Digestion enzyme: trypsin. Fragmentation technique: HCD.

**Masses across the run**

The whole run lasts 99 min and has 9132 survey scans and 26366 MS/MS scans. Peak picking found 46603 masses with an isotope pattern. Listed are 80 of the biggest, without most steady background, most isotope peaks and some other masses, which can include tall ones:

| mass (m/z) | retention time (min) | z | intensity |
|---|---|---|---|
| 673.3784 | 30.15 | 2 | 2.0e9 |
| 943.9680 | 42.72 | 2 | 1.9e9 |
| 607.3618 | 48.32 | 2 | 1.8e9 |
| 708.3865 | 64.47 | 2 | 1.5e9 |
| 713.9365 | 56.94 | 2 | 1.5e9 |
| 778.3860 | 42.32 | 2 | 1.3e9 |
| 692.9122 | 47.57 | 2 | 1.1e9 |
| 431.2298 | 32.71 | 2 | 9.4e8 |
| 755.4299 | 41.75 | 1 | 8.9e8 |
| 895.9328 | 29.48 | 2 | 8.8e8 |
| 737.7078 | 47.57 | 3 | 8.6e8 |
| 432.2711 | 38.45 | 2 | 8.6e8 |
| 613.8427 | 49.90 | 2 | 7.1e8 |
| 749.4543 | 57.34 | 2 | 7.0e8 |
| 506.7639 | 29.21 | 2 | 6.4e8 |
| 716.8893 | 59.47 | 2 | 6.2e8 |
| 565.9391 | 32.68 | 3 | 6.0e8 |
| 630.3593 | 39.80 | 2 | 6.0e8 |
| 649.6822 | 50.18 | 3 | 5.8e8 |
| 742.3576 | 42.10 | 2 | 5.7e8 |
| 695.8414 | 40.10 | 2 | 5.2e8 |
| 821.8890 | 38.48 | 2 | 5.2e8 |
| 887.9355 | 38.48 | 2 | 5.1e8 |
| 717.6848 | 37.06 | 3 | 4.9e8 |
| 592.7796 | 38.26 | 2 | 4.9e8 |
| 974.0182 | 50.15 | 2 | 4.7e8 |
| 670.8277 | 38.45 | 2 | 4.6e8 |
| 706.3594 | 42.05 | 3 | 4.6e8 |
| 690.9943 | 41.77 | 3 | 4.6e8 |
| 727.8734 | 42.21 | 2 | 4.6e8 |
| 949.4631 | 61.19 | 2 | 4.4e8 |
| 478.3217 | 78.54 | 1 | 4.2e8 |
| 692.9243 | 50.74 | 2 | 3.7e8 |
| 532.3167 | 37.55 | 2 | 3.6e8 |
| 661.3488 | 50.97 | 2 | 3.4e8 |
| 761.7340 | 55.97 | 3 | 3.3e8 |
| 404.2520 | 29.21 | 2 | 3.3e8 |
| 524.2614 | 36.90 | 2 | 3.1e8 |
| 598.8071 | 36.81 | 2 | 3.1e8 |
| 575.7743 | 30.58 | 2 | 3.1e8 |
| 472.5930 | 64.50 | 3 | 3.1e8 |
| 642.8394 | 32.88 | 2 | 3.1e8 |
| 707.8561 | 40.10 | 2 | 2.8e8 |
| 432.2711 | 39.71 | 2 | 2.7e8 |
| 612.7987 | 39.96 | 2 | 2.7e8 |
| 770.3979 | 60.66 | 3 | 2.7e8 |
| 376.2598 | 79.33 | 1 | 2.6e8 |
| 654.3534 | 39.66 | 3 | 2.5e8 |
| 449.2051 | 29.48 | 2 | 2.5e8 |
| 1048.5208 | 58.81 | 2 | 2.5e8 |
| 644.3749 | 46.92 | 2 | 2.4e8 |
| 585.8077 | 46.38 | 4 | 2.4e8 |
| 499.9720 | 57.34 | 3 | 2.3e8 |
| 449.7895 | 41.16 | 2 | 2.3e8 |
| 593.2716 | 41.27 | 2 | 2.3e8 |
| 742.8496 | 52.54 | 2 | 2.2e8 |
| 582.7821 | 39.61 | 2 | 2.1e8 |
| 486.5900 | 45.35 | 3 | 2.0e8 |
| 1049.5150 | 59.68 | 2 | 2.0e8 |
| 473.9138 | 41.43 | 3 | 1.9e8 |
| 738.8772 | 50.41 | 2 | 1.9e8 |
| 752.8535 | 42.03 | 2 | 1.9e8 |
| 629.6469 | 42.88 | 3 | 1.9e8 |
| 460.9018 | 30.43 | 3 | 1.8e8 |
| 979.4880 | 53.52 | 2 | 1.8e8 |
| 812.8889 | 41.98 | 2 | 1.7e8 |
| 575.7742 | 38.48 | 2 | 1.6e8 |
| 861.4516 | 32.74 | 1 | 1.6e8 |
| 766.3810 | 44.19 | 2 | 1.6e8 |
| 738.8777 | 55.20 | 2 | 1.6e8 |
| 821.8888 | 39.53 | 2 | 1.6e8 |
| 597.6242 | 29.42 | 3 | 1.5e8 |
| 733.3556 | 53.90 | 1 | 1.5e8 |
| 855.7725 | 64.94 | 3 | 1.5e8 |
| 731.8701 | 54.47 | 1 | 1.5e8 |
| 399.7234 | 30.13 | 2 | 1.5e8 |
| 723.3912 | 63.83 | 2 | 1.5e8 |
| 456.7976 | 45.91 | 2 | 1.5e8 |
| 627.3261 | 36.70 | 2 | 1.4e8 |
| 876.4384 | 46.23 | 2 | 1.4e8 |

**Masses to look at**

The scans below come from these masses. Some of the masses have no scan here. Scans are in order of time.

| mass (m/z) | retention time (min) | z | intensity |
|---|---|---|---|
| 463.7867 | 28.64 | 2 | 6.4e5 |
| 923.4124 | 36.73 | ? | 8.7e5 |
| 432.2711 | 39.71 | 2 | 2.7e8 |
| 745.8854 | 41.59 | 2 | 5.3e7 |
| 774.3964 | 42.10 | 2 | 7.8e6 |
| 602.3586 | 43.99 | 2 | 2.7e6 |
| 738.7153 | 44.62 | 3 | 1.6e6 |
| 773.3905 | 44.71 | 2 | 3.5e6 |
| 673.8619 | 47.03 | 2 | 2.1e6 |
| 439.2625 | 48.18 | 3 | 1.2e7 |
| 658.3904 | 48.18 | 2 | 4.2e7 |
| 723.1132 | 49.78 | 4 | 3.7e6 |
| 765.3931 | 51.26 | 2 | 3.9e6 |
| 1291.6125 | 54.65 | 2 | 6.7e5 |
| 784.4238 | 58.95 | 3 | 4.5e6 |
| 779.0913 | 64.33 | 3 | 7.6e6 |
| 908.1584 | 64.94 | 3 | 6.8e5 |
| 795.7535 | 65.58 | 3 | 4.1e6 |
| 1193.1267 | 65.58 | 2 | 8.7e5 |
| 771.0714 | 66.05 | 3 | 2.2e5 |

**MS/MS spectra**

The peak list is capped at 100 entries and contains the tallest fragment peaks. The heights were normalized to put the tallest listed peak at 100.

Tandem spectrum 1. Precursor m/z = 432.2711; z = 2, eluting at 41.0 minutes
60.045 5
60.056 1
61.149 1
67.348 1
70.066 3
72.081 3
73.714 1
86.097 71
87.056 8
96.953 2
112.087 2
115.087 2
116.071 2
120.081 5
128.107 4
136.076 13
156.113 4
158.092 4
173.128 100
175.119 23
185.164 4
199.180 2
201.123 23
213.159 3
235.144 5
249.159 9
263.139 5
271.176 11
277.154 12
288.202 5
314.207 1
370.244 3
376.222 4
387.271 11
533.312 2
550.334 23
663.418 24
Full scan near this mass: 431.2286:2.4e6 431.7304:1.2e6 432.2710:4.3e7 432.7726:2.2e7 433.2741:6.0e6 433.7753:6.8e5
Ions assigned: nothing assigned
Assignment: unknown

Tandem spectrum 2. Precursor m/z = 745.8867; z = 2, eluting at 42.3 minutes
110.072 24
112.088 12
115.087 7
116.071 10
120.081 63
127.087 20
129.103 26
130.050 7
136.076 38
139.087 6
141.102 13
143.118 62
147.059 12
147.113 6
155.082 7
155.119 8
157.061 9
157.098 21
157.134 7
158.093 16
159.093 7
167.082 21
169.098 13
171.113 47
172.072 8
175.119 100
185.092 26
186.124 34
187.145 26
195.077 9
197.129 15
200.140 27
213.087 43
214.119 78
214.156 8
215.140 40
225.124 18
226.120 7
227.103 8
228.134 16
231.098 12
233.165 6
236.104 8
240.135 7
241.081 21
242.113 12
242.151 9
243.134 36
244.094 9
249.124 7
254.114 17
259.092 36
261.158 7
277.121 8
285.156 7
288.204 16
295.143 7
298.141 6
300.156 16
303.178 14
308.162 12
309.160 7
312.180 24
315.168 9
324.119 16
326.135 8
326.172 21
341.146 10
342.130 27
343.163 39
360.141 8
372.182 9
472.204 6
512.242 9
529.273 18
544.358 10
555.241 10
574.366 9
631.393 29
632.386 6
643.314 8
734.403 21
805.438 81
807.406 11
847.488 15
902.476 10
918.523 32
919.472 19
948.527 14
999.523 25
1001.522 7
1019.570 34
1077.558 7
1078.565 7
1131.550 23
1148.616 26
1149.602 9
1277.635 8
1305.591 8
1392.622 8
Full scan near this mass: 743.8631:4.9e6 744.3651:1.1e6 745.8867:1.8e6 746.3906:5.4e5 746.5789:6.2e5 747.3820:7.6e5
Ions assigned: [(175.119, "y1 +R"), (288.204, "y2 +I"), (574.366, "y5 +SAK"), (734.403, "y6 +C[Carbamidomethyl]"), (847.488, "y7 +I"), (948.527, "y8 +T"), (1077.558, "y9 +E"), (172.072, "b2 +NG"), (285.156, "b3 +L"), (158.093, "y1-17"), (112.088, "imm. R-17"), (1078.565, "y9 13C")]
Assignment: NGLEETIC[Carbamidomethyl]SAKIR
How sure: strong, 90%
Next best: n/a

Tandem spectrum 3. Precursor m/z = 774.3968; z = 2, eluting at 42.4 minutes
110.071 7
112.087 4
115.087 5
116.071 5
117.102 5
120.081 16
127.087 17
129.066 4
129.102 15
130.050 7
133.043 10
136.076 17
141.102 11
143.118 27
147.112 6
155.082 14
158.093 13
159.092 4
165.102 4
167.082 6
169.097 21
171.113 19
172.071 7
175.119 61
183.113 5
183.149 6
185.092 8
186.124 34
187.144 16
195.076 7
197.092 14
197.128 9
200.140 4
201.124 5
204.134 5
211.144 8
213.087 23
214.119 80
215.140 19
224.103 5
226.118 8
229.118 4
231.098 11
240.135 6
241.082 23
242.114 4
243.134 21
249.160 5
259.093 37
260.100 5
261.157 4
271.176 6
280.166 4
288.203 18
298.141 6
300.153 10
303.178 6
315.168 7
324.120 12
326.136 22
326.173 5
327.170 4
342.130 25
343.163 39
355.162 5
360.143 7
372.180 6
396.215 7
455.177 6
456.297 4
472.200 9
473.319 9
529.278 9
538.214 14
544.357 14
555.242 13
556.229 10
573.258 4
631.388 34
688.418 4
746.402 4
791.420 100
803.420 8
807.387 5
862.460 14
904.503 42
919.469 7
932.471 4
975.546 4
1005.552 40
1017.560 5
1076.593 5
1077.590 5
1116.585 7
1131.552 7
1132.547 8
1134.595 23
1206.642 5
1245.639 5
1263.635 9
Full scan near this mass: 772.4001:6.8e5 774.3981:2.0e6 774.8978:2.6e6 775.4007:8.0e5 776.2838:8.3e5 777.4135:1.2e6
Against scan 2, this peptide measures about 57.02 Da heavier. Shared peaks include scan 2's b2, y1 and y2. Moved by the same mass: that scan's y5 to 631.388, y6 to 791.420, y7 to 904.503, y8 to 1005.552, y9 to 1134.595.
Ions assigned: [(175.119, "y1 +R"), (288.203, "y2 +I"), (473.319, "y3 +K[Carbamidomethyl]"), (544.357, "y4 +A"), (631.388, "y5 +S"), (791.420, "y6 +C[Carbamidomethyl]"), (396.215, "y6^2"), (904.503, "y7 +I"), (1005.552, "y8 +T"), (1134.595, "y9 +E"), (1263.635, "y10 +E"), (172.071, "b2 +NG"), (158.093, "y1-17"), (271.176, "y2-17"), (456.297, "y3-17"), (1116.585, "y9-18"), (300.153, "GLE internal"), (342.130, "EET-18 internal"), (360.143, "EET internal"), (372.180, "LEE internal"), (112.087, "imm. R-17"), (133.043, "imm. C(cam)")]
Assignment: NGLEETIC[Carbamidomethyl]SAK[Carbamidomethyl]IR
How sure: strong, 90%
Next best: n/a

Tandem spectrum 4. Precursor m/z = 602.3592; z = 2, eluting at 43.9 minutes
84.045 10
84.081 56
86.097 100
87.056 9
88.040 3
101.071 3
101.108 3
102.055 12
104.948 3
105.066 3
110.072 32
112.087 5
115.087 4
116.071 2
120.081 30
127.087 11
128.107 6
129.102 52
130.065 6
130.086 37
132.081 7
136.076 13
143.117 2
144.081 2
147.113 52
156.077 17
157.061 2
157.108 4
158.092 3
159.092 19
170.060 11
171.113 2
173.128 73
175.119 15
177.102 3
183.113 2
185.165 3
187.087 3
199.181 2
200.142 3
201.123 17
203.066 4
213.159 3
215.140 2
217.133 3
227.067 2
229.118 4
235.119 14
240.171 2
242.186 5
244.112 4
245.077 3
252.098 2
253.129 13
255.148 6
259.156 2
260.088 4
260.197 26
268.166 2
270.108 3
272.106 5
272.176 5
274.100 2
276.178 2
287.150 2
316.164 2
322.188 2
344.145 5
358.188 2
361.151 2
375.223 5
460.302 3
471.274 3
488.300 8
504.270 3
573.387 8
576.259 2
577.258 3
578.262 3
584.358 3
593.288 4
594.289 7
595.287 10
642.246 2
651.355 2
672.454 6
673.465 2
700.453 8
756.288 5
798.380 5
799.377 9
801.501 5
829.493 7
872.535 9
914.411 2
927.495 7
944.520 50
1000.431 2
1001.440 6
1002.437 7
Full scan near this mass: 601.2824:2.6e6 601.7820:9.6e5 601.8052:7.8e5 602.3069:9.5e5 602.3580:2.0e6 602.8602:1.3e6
Ions assigned: [(147.113, "y1 +K"), (260.197, "y2 +L"), (375.223, "y3 +D"), (504.270, "y4 +E"), (488.300, "b4"), (700.453, "b6 +LV"), (829.493, "b7 +E"), (944.520, "b8 +D"), (129.102, "y1-18"), (130.086, "y1-17"), (242.186, "y2-18"), (287.150, "b2-17"), (358.188, "b3-17"), (471.274, "b4-17"), (584.358, "b5-17"), (927.495, "b8-17"), (276.178, "a2"), (460.302, "a4"), (672.454, "a6"), (801.501, "a7"), (344.145, "VED internal"), (84.045, "imm. E-18"), (84.081, "imm. K-17"), (86.097, "imm. L/I"), (88.040, "imm. D"), (101.108, "imm. K"), (102.055, "imm. E"), (112.087, "imm. R-17"), (120.081, "imm. F")]
Assignment: RFALLVEDLK
How sure: very strong, 99%
Next best: n/a

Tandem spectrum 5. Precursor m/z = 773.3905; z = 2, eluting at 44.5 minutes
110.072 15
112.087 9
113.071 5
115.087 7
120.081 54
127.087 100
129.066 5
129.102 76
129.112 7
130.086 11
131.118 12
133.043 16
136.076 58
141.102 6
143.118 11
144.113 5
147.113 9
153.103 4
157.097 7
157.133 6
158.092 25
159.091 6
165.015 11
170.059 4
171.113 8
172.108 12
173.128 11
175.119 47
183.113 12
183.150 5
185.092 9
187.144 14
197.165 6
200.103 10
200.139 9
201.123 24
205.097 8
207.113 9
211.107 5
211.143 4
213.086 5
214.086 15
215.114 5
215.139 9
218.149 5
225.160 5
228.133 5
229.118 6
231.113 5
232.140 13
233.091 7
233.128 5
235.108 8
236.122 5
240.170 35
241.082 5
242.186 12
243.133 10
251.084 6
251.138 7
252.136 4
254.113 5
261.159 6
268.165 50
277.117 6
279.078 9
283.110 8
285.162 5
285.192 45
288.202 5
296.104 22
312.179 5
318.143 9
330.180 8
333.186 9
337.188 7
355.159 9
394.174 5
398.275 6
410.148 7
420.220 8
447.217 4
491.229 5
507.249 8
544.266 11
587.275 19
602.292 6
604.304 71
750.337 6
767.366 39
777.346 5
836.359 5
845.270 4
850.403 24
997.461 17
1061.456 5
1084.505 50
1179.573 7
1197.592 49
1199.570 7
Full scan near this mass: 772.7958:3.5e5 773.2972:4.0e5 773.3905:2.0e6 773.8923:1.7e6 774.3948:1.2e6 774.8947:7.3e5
Ions assigned: [(175.119, "y1 +R"), (232.140, "y2 +G"), (333.186, "y3 +T"), (420.220, "y4 +S"), (507.249, "y5 +S"), (604.304, "y6 +P"), (767.366, "y7 +Y"), (285.192, "b2 +IK[Carbamyl]"), (398.275, "b3 +L"), (158.092, "y1-17"), (215.114, "y2-17"), (587.275, "y6-17"), (750.337, "y7-17"), (850.403, "y8-64"), (1084.505, "y10-64"), (1197.592, "y11-64"), (268.165, "b2-17"), (112.087, "imm. R-17"), (120.081, "imm. F"), (129.112, "imm. R"), (136.076, "imm. Y")]
Assignment: IK[Carbamyl]LSFM[Oxidation]YPSSTGR
How sure: weak, 60%
Next best: [Carbamyl]-IKLSFM[Oxidation]YPSSTGR, very weak, 30%
The peaks do not settle the modification site.

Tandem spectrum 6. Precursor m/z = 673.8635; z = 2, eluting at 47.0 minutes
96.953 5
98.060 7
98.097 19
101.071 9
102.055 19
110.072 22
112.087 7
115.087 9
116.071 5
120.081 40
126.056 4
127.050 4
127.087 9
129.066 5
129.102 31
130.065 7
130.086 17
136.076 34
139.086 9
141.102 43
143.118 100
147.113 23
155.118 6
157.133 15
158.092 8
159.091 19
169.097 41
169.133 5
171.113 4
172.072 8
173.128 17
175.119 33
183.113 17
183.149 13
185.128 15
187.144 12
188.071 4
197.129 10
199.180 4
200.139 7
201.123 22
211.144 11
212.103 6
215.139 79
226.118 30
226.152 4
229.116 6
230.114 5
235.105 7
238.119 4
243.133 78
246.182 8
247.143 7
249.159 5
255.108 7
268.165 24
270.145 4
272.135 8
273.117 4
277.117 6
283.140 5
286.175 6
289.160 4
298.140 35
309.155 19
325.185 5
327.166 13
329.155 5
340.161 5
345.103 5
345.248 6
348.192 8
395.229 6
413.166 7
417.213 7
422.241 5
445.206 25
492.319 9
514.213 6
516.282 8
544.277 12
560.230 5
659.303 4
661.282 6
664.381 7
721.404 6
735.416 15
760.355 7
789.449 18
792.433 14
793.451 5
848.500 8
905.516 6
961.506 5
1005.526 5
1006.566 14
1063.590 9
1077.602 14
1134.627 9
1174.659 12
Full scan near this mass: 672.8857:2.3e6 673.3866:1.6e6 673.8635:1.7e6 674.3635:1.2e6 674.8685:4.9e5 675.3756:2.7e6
Ions assigned: [(147.113, "y1 +K"), (246.182, "y2 +V"), (345.248, "y3 +V"), (492.319, "y4 +F"), (789.449, "y7 +PAE"), (395.229, "y7^2"), (1005.526, "y9 +TD"), (243.133, "b2 +IE"), (129.102, "y1-18"), (130.086, "y1-17"), (215.139, "a2"), (298.140, "PAE internal"), (413.166, "DPAE internal"), (445.206, "PAEF internal"), (544.277, "PAEFV internal"), (102.055, "imm. E"), (120.081, "imm. F")]
Assignment: IEVTDPAEFVVK
How sure: very strong, 99%
Next best: n/a

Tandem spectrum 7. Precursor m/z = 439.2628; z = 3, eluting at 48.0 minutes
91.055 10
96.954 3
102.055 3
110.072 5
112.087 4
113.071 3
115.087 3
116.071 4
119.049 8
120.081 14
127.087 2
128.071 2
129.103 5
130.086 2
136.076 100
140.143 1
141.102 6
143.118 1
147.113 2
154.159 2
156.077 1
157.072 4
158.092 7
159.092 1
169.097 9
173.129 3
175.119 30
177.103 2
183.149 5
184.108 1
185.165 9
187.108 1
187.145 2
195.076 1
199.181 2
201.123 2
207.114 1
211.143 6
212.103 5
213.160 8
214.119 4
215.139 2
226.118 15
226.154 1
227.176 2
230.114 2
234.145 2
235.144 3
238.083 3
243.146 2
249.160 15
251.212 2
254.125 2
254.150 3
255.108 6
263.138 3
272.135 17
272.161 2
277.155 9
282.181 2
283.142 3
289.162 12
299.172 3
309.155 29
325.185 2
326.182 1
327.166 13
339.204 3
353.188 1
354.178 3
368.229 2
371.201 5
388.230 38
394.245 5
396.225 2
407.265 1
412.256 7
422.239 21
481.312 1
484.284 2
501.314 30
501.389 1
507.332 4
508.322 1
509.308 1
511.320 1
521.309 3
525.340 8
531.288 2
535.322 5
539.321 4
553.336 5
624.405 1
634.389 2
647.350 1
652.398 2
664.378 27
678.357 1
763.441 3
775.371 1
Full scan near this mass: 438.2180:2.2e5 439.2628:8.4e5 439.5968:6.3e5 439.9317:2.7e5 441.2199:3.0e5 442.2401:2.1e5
Ions assigned: [(175.119, "y1 +R"), (289.162, "y2 +N"), (388.230, "y3 +V"), (501.314, "y4 +L"), (664.378, "y5 +Y"), (763.441, "y6 +V"), (211.143, "b2 +LP"), (282.181, "b3 +A"), (339.204, "b4 +G"), (553.336, "b6 +TI"), (652.398, "b7 +V"), (158.092, "y1-17"), (272.135, "y2-17"), (371.201, "y3-17"), (484.284, "y4-17"), (647.350, "y5-17"), (422.239, "b5-18"), (535.322, "b6-18"), (634.389, "b7-18"), (183.149, "a2"), (525.340, "a6"), (624.405, "a7"), (141.102, "PA-28 internal"), (169.097, "PA internal"), (185.165, "IV-28 internal"), (187.145, "TI-28 internal"), (212.103, "AGT-18 internal"), (213.160, "IV internal"), (214.119, "VN internal"), (215.139, "TI internal"), (226.118, "PAG internal"), (230.114, "AGT internal"), (235.144, "VY-28 internal"), (249.160, "YL-28 internal"), (254.150, "GTI-18 internal"), (263.138, "VY internal"), (272.161, "GTI internal"), (277.155, "YL internal"), (327.166, "PAGT internal"), (539.321, "PAGTIV internal"), (112.087, "imm. R-17"), (136.076, "imm. Y")]
Assignment: LPAGTIVYLVNR
How sure: very strong, 99%
Next best: n/a

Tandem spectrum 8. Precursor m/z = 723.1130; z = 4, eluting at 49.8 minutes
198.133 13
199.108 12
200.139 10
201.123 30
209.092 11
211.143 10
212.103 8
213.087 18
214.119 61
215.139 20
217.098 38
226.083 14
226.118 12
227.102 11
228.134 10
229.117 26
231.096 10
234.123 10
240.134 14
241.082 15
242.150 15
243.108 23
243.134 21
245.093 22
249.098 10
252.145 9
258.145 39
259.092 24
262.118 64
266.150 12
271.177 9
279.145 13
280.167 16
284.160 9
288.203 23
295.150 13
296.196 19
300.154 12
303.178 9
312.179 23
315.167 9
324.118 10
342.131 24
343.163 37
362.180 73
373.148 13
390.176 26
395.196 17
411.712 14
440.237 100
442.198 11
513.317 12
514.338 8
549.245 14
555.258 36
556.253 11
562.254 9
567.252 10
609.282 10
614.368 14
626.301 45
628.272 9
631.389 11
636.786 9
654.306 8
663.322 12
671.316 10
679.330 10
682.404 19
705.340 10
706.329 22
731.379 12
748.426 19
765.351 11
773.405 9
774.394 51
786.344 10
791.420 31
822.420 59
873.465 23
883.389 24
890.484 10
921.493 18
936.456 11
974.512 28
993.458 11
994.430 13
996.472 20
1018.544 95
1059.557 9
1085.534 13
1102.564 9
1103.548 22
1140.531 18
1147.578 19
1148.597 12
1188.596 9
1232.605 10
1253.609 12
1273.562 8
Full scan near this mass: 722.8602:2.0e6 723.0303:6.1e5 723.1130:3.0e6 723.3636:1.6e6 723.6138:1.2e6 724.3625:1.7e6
Ions assigned: [(312.179, "y2 +HR"), (440.237, "y3 +Q"), (555.258, "y4 +D"), (626.301, "y5 +A"), (362.180, "y6^2 +P"), (822.420, "y7 +V"), (411.712, "y7^2"), (921.493, "y8 +V"), (1018.544, "y9 +P"), (1147.578, "y10 +E"), (262.118, "b2 +FN"), (390.176, "b3 +Q"), (636.786, "b10^2"), (765.351, "b13^2 +ISG"), (295.150, "y2-17"), (609.282, "y5-17"), (705.340, "y6-18"), (706.329, "y6-17"), (245.093, "b2-17"), (373.148, "b3-17"), (628.272, "b10-17^2"), (234.123, "a2"), (240.134, "ISG-18 internal"), (258.145, "ISG internal"), (296.196, "PVV internal"), (315.167, "NIS internal"), (549.245, "PADQH internal")]
Assignment: FNQPIFHC[Carbamidomethyl]NNISGLVEPVVPADQHR picked at isotope +1
How sure: very strong, 99%
Next best: n/a

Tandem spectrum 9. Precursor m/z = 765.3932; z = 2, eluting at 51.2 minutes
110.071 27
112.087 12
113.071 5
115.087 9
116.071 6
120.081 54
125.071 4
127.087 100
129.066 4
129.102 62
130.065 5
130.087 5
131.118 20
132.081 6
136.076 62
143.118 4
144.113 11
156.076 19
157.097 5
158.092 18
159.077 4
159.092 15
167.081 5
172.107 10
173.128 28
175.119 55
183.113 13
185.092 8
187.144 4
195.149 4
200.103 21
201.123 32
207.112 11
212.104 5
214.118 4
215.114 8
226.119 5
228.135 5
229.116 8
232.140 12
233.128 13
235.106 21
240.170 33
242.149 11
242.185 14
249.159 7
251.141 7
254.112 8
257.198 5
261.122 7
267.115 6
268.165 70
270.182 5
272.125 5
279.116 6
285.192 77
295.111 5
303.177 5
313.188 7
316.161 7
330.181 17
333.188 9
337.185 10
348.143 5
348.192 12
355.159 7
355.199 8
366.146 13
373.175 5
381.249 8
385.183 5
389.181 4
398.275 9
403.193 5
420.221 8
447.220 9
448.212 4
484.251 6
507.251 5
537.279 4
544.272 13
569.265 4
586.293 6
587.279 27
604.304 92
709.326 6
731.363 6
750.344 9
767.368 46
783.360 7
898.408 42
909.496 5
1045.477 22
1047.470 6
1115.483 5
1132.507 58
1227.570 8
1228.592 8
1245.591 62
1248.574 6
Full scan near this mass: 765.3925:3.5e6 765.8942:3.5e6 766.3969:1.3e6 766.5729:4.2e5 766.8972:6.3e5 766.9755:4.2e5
Ions assigned: [(175.119, "y1 +R"), (232.140, "y2 +G"), (333.188, "y3 +T"), (420.221, "y4 +S"), (507.251, "y5 +S"), (604.304, "y6 +P"), (767.368, "y7 +Y"), (898.408, "y8 +M"), (1045.477, "y9 +F"), (1132.507, "y10 +S"), (1245.591, "y11 +L"), (285.192, "b2 +IK[Carbamyl]"), (398.275, "b3 +L"), (158.092, "y1-17"), (215.114, "y2-17"), (316.161, "y3-17"), (403.193, "y4-17"), (586.293, "y6-18"), (587.279, "y6-17"), (750.344, "y7-17"), (1115.483, "y10-17"), (1227.570, "y11-18"), (268.165, "b2-17"), (381.249, "b3-17"), (257.198, "a2"), (157.097, "PS-28 internal"), (159.077, "TG internal"), (167.081, "PS-18 internal"), (173.128, "LS-28 internal"), (183.113, "LS-18 internal"), (185.092, "PS internal"), (201.123, "LS internal"), (207.112, "SF-28 internal"), (233.128, "YP-28 internal"), (235.106, "SF internal"), (254.112, "PSS-18 internal"), (261.122, "YP internal"), (267.115, "MY-28 internal"), (272.125, "PSS internal"), (279.116, "FM internal"), (295.111, "MY internal"), (330.181, "LSF-18 internal"), (348.192, "LSF internal"), (366.146, "SFM internal"), (112.087, "imm. R-17"), (120.081, "imm. F"), (136.076, "imm. Y")]
Assignment: IK[Carbamyl]LSFMYPSSTGR
How sure: weak, 45%
Next best: [Carbamyl]-IKLSFMYPSSTGR, weak, 45%
The peaks do not settle the modification site.

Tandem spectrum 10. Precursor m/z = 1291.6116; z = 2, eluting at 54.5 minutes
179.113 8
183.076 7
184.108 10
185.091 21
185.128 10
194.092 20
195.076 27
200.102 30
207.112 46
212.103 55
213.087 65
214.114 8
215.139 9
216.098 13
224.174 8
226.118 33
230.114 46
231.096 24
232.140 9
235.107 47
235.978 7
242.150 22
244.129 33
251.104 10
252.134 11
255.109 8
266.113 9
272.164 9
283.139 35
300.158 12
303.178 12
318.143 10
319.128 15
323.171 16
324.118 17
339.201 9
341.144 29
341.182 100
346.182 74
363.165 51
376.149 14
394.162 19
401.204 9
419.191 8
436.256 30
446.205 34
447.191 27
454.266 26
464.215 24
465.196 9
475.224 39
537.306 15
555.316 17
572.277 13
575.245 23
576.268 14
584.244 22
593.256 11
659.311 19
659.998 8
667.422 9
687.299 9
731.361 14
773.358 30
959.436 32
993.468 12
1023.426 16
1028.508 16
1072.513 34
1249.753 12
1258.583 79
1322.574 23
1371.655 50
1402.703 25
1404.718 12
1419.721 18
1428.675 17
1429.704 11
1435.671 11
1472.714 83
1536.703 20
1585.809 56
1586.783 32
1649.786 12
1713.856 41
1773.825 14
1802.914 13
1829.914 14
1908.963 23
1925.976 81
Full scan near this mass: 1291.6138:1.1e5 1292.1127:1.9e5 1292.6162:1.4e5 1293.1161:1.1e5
Ions assigned: [(346.182, "y3 +GNR"), (475.224, "y4 +E"), (576.268, "y5 +T"), (1023.426, "y8 +WNM[Oxidation]"), (1322.574, "y11 +GEI"), (1536.703, "y13 +TL"), (1649.786, "y14 +L"), (235.107, "b2 +YA"), (363.165, "b3 +Q"), (464.215, "b4 +T"), (593.256, "b5 +E"), (659.311, "y6-64"), (1072.513, "y9-64"), (1258.583, "y11-64"), (1371.655, "y12-64"), (1472.714, "y13-64"), (446.205, "b4-18"), (447.191, "b4-17"), (575.245, "b5-18"), (1028.508, "b9-18"), (207.112, "a2"), (341.182, "PDK internal"), (401.204, "TLGE internal"), (454.266, "PDKL internal")]
Assignment: YAQTEPDKLTLGEIWNM[Oxidation]TEGNR
How sure: very strong, 98%
Next best: n/a

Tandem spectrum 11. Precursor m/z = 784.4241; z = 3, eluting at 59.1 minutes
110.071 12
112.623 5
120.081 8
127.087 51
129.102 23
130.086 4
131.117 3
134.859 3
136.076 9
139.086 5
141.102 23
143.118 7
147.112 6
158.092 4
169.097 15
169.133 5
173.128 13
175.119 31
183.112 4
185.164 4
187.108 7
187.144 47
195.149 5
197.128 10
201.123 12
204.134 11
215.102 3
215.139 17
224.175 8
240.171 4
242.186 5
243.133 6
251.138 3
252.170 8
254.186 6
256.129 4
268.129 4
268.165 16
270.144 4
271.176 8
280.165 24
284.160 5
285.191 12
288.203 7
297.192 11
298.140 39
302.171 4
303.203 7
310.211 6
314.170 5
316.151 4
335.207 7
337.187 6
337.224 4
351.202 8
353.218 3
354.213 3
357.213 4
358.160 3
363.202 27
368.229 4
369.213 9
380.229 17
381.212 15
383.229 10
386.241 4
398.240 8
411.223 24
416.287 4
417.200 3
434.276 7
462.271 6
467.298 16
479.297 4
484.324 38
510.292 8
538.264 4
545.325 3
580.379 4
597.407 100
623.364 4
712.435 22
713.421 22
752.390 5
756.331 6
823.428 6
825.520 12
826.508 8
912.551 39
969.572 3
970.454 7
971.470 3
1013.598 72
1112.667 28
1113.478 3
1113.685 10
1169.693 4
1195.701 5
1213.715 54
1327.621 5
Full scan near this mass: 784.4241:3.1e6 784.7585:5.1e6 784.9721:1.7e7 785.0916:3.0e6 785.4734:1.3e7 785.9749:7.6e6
Ions assigned: [(147.112, "y1 +K"), (204.134, "y2 +G"), (303.203, "y3 +V"), (416.287, "y4 +I"), (545.325, "y5 +E"), (713.421, "y7 +PA"), (357.213, "y7^2"), (826.508, "y8 +L"), (215.139, "b2 +TL"), (752.390, "b7"), (823.428, "b8 +A"), (970.454, "b9 +M[Oxidation]"), (1327.621, "b12 +LED"), (129.102, "y1-18"), (130.086, "y1-17"), (187.108, "y2-17"), (285.191, "y3-18"), (197.128, "b2-18"), (369.213, "b4-18"), (187.144, "a2"), (110.071, "imm. H")]
Assignment: TLTAVHEAM[Oxidation]LEDVVLPAEIVGK
How sure: very strong, 99%
Next best: n/a

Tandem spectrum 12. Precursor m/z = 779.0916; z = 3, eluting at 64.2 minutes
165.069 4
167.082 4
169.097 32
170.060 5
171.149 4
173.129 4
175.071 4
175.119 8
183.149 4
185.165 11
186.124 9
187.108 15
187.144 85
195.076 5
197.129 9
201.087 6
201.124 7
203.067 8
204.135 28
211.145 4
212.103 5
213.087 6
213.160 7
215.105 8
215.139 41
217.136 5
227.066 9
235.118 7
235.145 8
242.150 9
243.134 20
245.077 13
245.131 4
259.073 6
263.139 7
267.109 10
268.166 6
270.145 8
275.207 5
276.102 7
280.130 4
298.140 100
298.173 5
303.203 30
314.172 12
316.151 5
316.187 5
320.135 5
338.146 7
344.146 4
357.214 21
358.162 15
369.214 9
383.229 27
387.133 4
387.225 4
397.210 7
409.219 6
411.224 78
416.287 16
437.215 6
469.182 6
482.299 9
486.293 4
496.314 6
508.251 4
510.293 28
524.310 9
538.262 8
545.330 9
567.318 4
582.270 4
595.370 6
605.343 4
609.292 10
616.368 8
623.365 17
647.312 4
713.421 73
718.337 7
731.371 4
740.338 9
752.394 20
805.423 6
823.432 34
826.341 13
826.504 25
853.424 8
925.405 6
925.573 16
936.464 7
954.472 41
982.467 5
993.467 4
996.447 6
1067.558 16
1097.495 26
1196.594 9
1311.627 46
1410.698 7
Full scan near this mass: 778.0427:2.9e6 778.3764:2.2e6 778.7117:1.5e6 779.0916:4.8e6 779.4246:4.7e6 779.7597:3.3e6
Against scan 11, the neutral mass is about 16.00 Da lighter. Recurring here: scan 11's b8, y2, y3, y4, y5, y7, y7^2 and y8. Moved by the same mass: scan 11's b9 to 954.472, b12 to 1311.627.
Ions assigned: [(204.135, "y2 +GK"), (303.203, "y3 +V"), (416.287, "y4 +I"), (545.330, "y5 +E"), (616.368, "y6 +A"), (713.421, "y7 +P"), (357.214, "y7^2"), (826.504, "y8 +L"), (925.573, "y9 +V"), (215.139, "b2 +TL"), (316.187, "b3 +T"), (387.225, "b4 +A"), (486.293, "b5 +V"), (752.394, "b7 +HE"), (823.432, "b8 +A"), (954.472, "b9 +M"), (1067.558, "b10 +L"), (1196.594, "b11 +E"), (1311.627, "b12 +D"), (1410.698, "b13 +V"), (186.124, "y2-18"), (187.108, "y2-17"), (197.129, "b2-18"), (298.173, "b3-18"), (369.214, "b4-18"), (605.343, "b6-18"), (805.423, "b8-18"), (936.464, "b9-18"), (647.312, "b12-18^2"), (187.144, "a2"), (169.097, "PA internal"), (183.149, "LP-28 internal"), (185.165, "VL-28 internal"), (201.087, "EA internal"), (211.145, "LP internal"), (213.160, "VL internal"), (215.105, "DV internal"), (217.136, "ML-28 internal"), (227.066, "ED-18 internal"), (243.134, "LE internal"), (245.077, "ED internal"), (245.131, "ML internal"), (267.109, "HE internal"), (280.130, "PAE-18 internal"), (298.140, "PAE internal"), (314.172, "DVV internal"), (320.135, "HEA-18 internal"), (338.146, "HEA internal"), (344.146, "EDV internal"), (358.162, "LED internal"), (409.219, "TAVH internal"), (411.224, "LPAE internal"), (437.215, "AVHE internal"), (510.293, "PAEIV internal"), (567.318, "PAEIVG internal")]
Assignment: TLTAVHEAMLEDVVLPAEIVGK
How sure: very strong, 99%
Next best: n/a

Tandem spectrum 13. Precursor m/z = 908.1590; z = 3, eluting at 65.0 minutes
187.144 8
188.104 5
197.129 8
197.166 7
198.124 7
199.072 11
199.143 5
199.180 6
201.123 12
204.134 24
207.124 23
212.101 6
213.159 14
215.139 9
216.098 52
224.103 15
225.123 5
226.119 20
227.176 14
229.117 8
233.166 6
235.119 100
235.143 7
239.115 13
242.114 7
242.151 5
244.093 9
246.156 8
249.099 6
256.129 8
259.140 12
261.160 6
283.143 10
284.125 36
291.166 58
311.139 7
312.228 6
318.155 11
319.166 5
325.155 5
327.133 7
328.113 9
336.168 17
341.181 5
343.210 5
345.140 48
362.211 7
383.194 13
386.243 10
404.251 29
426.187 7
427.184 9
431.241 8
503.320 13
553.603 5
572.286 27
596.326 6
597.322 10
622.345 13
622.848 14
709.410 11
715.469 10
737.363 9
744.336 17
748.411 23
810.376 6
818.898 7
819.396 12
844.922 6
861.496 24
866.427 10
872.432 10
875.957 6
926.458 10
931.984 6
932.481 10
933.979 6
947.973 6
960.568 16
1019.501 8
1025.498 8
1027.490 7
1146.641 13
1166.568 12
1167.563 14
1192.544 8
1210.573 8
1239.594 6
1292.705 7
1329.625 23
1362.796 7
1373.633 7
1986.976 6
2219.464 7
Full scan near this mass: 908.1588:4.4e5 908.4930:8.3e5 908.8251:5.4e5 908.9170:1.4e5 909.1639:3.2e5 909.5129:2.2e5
Ions assigned: [(204.134, "y2 +GK"), (291.166, "y3 +S"), (404.251, "y4 +L"), (503.320, "y5 +V"), (715.469, "y7 +LV"), (1292.705, "y12"), (259.140, "b2 +SK[Carbamyl]"), (866.427, "b15^2"), (386.243, "y4-18"), (242.114, "b2-17")]
Assignment: SK[Carbamyl]PHTIFLPQHTDADYILVVLSGK
How sure: very weak, 25%
Next best: [Carbamyl]-SKPHTIFLPQHTDADYILVVLSGK, very weak, 5%; something else, moderate, 70%
The peaks do not settle the modification site.

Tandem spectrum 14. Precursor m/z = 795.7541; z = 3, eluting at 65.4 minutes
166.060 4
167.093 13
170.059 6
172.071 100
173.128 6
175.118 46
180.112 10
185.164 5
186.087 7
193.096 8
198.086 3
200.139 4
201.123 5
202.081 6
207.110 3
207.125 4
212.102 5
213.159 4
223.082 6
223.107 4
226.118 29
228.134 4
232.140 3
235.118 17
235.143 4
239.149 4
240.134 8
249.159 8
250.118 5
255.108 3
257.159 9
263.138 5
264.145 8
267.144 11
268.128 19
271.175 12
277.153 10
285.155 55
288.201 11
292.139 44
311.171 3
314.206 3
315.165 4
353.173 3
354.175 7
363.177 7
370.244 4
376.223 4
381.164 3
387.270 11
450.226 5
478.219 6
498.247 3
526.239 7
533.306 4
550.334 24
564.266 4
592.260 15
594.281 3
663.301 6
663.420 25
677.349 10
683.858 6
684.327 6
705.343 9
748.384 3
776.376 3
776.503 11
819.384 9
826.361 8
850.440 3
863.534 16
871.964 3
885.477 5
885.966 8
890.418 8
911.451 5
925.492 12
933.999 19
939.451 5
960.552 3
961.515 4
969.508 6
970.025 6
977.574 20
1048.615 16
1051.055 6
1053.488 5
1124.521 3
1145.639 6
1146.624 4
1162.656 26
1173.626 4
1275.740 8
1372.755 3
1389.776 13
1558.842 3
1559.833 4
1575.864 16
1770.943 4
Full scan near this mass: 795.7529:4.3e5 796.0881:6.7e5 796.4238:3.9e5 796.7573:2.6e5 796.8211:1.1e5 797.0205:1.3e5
Ions assigned: [(175.118, "y1 +R"), (288.201, "y2 +I"), (387.270, "y3 +V"), (550.334, "y4 +Y"), (663.420, "y5 +L"), (776.503, "y6 +L"), (863.534, "y7 +S"), (977.574, "y8 +N"), (1048.615, "y9 +A"), (1162.656, "y10 +N"), (1275.740, "y11 +I"), (1389.776, "y12 +N"), (1575.864, "y13 +W"), (885.477, "y14^2 +H[Carbamidomethyl]"), (933.999, "y15^2 +P"), (1051.055, "y17^2 +YA"), (172.071, "b2 +NG"), (285.155, "b3 +I"), (271.175, "y2-17"), (370.244, "y3-17"), (533.306, "y4-17"), (960.552, "y8-17"), (1145.639, "y10-17"), (1372.755, "y12-17"), (1558.842, "y13-17"), (925.492, "y15-17^2"), (267.144, "b3-18"), (268.128, "b3-17"), (257.159, "a3"), (173.128, "SL-28 internal"), (185.164, "VI-28 internal"), (186.087, "NA internal"), (200.139, "NI-28 internal"), (201.123, "SL internal"), (202.081, "NS internal"), (213.159, "VI internal"), (228.134, "NI internal"), (235.143, "YV-28 internal"), (249.159, "IY-28 internal"), (263.138, "YV internal"), (264.145, "PH[Carbamidomethyl]-28 internal"), (277.153, "IY internal"), (292.139, "PH[Carbamidomethyl] internal"), (314.206, "SLL internal"), (315.165, "NSL internal"), (353.173, "H[Carbamidomethyl]W-28 internal"), (363.177, "APH[Carbamidomethyl] internal"), (376.223, "LYV internal"), (381.164, "H[Carbamidomethyl]W internal"), (478.219, "PH[Carbamidomethyl]W internal"), (526.239, "YAPH[Carbamidomethyl] internal"), (592.260, "PH[Carbamidomethyl]WN internal"), (705.343, "PH[Carbamidomethyl]WNI internal"), (819.384, "PH[Carbamidomethyl]WNIN internal"), (1559.833, "y13-17 13C")]
Assignment: NGIYAPH[Carbamidomethyl]WNINANSLLYVIR
How sure: strong, 90%
Next best: n/a

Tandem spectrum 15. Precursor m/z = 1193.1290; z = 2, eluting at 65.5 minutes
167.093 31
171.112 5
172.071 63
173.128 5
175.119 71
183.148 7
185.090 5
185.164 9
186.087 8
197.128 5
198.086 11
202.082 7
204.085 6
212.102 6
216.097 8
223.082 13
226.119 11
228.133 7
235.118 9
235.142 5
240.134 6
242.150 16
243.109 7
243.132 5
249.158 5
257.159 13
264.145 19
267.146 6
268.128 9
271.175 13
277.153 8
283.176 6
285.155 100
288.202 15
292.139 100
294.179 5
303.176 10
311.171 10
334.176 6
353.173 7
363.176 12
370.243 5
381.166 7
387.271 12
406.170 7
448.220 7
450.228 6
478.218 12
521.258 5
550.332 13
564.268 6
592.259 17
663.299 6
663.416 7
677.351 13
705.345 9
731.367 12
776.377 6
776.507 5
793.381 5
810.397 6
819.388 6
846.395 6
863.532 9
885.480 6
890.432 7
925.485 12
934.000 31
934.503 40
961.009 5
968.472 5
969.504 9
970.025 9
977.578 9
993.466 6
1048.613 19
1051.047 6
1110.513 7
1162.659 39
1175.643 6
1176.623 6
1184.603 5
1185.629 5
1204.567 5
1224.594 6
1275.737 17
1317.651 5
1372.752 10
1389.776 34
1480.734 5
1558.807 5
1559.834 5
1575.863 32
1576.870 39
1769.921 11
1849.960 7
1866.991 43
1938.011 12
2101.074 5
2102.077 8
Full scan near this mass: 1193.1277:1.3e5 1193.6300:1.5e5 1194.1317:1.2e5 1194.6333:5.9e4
The same neutral mass as scan 14, at another charge and at about the same time. Shared peaks include scan 14's y9, y10, y11, y12, y13, y14^2, y15^2 and y17^2.
Ions assigned: [(175.119, "y1 +R"), (288.202, "y2 +I"), (387.271, "y3 +V"), (550.332, "y4 +Y"), (663.416, "y5 +L"), (776.507, "y6 +L"), (863.532, "y7 +S"), (977.578, "y8 +N"), (1048.613, "y9 +A"), (1162.659, "y10 +N"), (1275.737, "y11 +I"), (1389.776, "y12 +N"), (1575.863, "y13 +W"), (1769.921, "y14 +H[Carbamidomethyl]"), (885.480, "y14^2"), (1866.991, "y15 +P"), (934.000, "y15^2"), (1938.011, "y16 +A"), (969.504, "y16^2"), (2101.074, "y17 +Y"), (1051.047, "y17^2"), (172.071, "b2 +NG"), (285.155, "b3 +I"), (448.220, "b4 +Y"), (810.397, "b7 +APH[Carbamidomethyl]"), (1110.513, "b9 +WN"), (271.175, "y2-17"), (370.243, "y3-17"), (1372.752, "y12-17"), (1849.960, "y15-17"), (925.485, "y15-17^2"), (961.009, "y16-17^2"), (267.146, "b3-18"), (268.128, "b3-17"), (257.159, "a3"), (1184.603, "prec-17^2"), (171.112, "GI internal"), (186.087, "NA internal"), (202.082, "NS internal"), (228.133, "NI internal"), (249.158, "IY-28 internal"), (264.145, "PH[Carbamidomethyl]-28 internal"), (277.153, "IY internal"), (292.139, "PH[Carbamidomethyl] internal"), (334.176, "GIY internal"), (353.173, "H[Carbamidomethyl]W-28 internal"), (363.176, "APH[Carbamidomethyl] internal"), (381.166, "H[Carbamidomethyl]W internal"), (478.218, "PH[Carbamidomethyl]W internal"), (592.259, "PH[Carbamidomethyl]WN internal"), (705.345, "PH[Carbamidomethyl]WNI internal"), (819.388, "PH[Carbamidomethyl]WNIN internal"), (934.503, "y15^2 13C"), (1576.870, "y13 13C"), (2102.077, "y17 13C")]
Assignment: NGIYAPH[Carbamidomethyl]WNINANSLLYVIR
How sure: strong, 90%
Next best: n/a

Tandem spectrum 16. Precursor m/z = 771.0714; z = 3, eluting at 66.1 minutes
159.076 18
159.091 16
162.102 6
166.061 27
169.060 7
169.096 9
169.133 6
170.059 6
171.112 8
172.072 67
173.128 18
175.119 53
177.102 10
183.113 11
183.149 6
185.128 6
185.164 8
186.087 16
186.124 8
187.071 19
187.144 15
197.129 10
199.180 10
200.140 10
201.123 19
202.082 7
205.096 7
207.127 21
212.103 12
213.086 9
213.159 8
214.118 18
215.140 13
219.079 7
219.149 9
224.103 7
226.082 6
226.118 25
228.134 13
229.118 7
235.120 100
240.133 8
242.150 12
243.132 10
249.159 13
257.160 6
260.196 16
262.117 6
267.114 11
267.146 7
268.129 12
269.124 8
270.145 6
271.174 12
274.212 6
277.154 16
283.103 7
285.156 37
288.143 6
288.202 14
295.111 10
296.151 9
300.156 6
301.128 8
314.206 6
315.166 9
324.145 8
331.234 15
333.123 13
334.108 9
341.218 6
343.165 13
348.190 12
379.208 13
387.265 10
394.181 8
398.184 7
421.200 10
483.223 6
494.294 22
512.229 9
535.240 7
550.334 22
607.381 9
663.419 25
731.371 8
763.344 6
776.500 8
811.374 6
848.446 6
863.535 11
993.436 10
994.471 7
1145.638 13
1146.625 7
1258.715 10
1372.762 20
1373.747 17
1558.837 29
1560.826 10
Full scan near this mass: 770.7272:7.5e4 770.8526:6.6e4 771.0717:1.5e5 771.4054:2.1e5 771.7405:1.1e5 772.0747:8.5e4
Ions assigned: [(175.119, "y1 +R"), (288.202, "y2 +I"), (550.334, "y4 +YV"), (663.419, "y5 +L"), (776.500, "y6 +L"), (863.535, "y7 +S"), (1145.638, "y10 +N[Ammonia-loss]AN"), (1258.715, "y11 +I"), (1372.762, "y12 +N"), (1558.837, "y13 +W"), (848.446, "y14^2 +H"), (172.072, "b2 +NG"), (285.156, "b3 +I"), (271.174, "y2-17"), (267.146, "b3-18"), (268.129, "b3-17"), (257.160, "a3"), (283.103, "N[Ammonia-loss]AN internal"), (314.206, "SLL internal"), (315.166, "NSL internal"), (348.190, "IYA internal"), (421.200, "PHW internal"), (535.240, "PHWN internal"), (159.091, "imm. W")]
Assignment: NGIYAPHWNIN[Ammonia-loss]ANSLLYVIR
How sure: weak, 40%
Next best: NGIYAPHWNINAN[Ammonia-loss]SLLYVIR, very weak, 35%; something else, very weak, 25%
The peaks do not settle the modification site.

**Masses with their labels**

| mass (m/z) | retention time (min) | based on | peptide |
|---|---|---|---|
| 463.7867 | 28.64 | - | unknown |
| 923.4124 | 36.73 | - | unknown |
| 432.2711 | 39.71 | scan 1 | unknown |
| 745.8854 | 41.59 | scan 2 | NGLEETIC[Carbamidomethyl]SAKIR |
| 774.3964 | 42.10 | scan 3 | NGLEETIC[Carbamidomethyl]SAK[Carbamidomethyl]IR |
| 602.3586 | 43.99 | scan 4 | RFALLVEDLK |
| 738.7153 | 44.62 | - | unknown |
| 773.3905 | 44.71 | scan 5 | IK[Carbamyl]LSFM[Oxidation]YPSSTGR (site uncertain) |
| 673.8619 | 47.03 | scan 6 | IEVTDPAEFVVK |
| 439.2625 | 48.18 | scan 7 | LPAGTIVYLVNR |
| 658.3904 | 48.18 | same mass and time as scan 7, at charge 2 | LPAGTIVYLVNR |
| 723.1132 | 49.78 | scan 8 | FNQPIFHC[Carbamidomethyl]NNISGLVEPVVPADQHR picked at isotope +1 |
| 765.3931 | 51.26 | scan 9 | IK[Carbamyl]LSFMYPSSTGR (site uncertain) |
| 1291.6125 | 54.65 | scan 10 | YAQTEPDKLTLGEIWNM[Oxidation]TEGNR |
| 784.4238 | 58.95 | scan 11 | TLTAVHEAM[Oxidation]LEDVVLPAEIVGK |
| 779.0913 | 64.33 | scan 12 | TLTAVHEAMLEDVVLPAEIVGK |
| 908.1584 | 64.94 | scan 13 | SK[Carbamyl]PHTIFLPQHTDADYILVVLSGK (only a guess) |
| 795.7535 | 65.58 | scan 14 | NGIYAPH[Carbamidomethyl]WNINANSLLYVIR |
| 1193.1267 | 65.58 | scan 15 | NGIYAPH[Carbamidomethyl]WNINANSLLYVIR |
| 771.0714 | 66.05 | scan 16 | NGIYAPHWNIN[Ammonia-loss]ANSLLYVIR (only a guess) |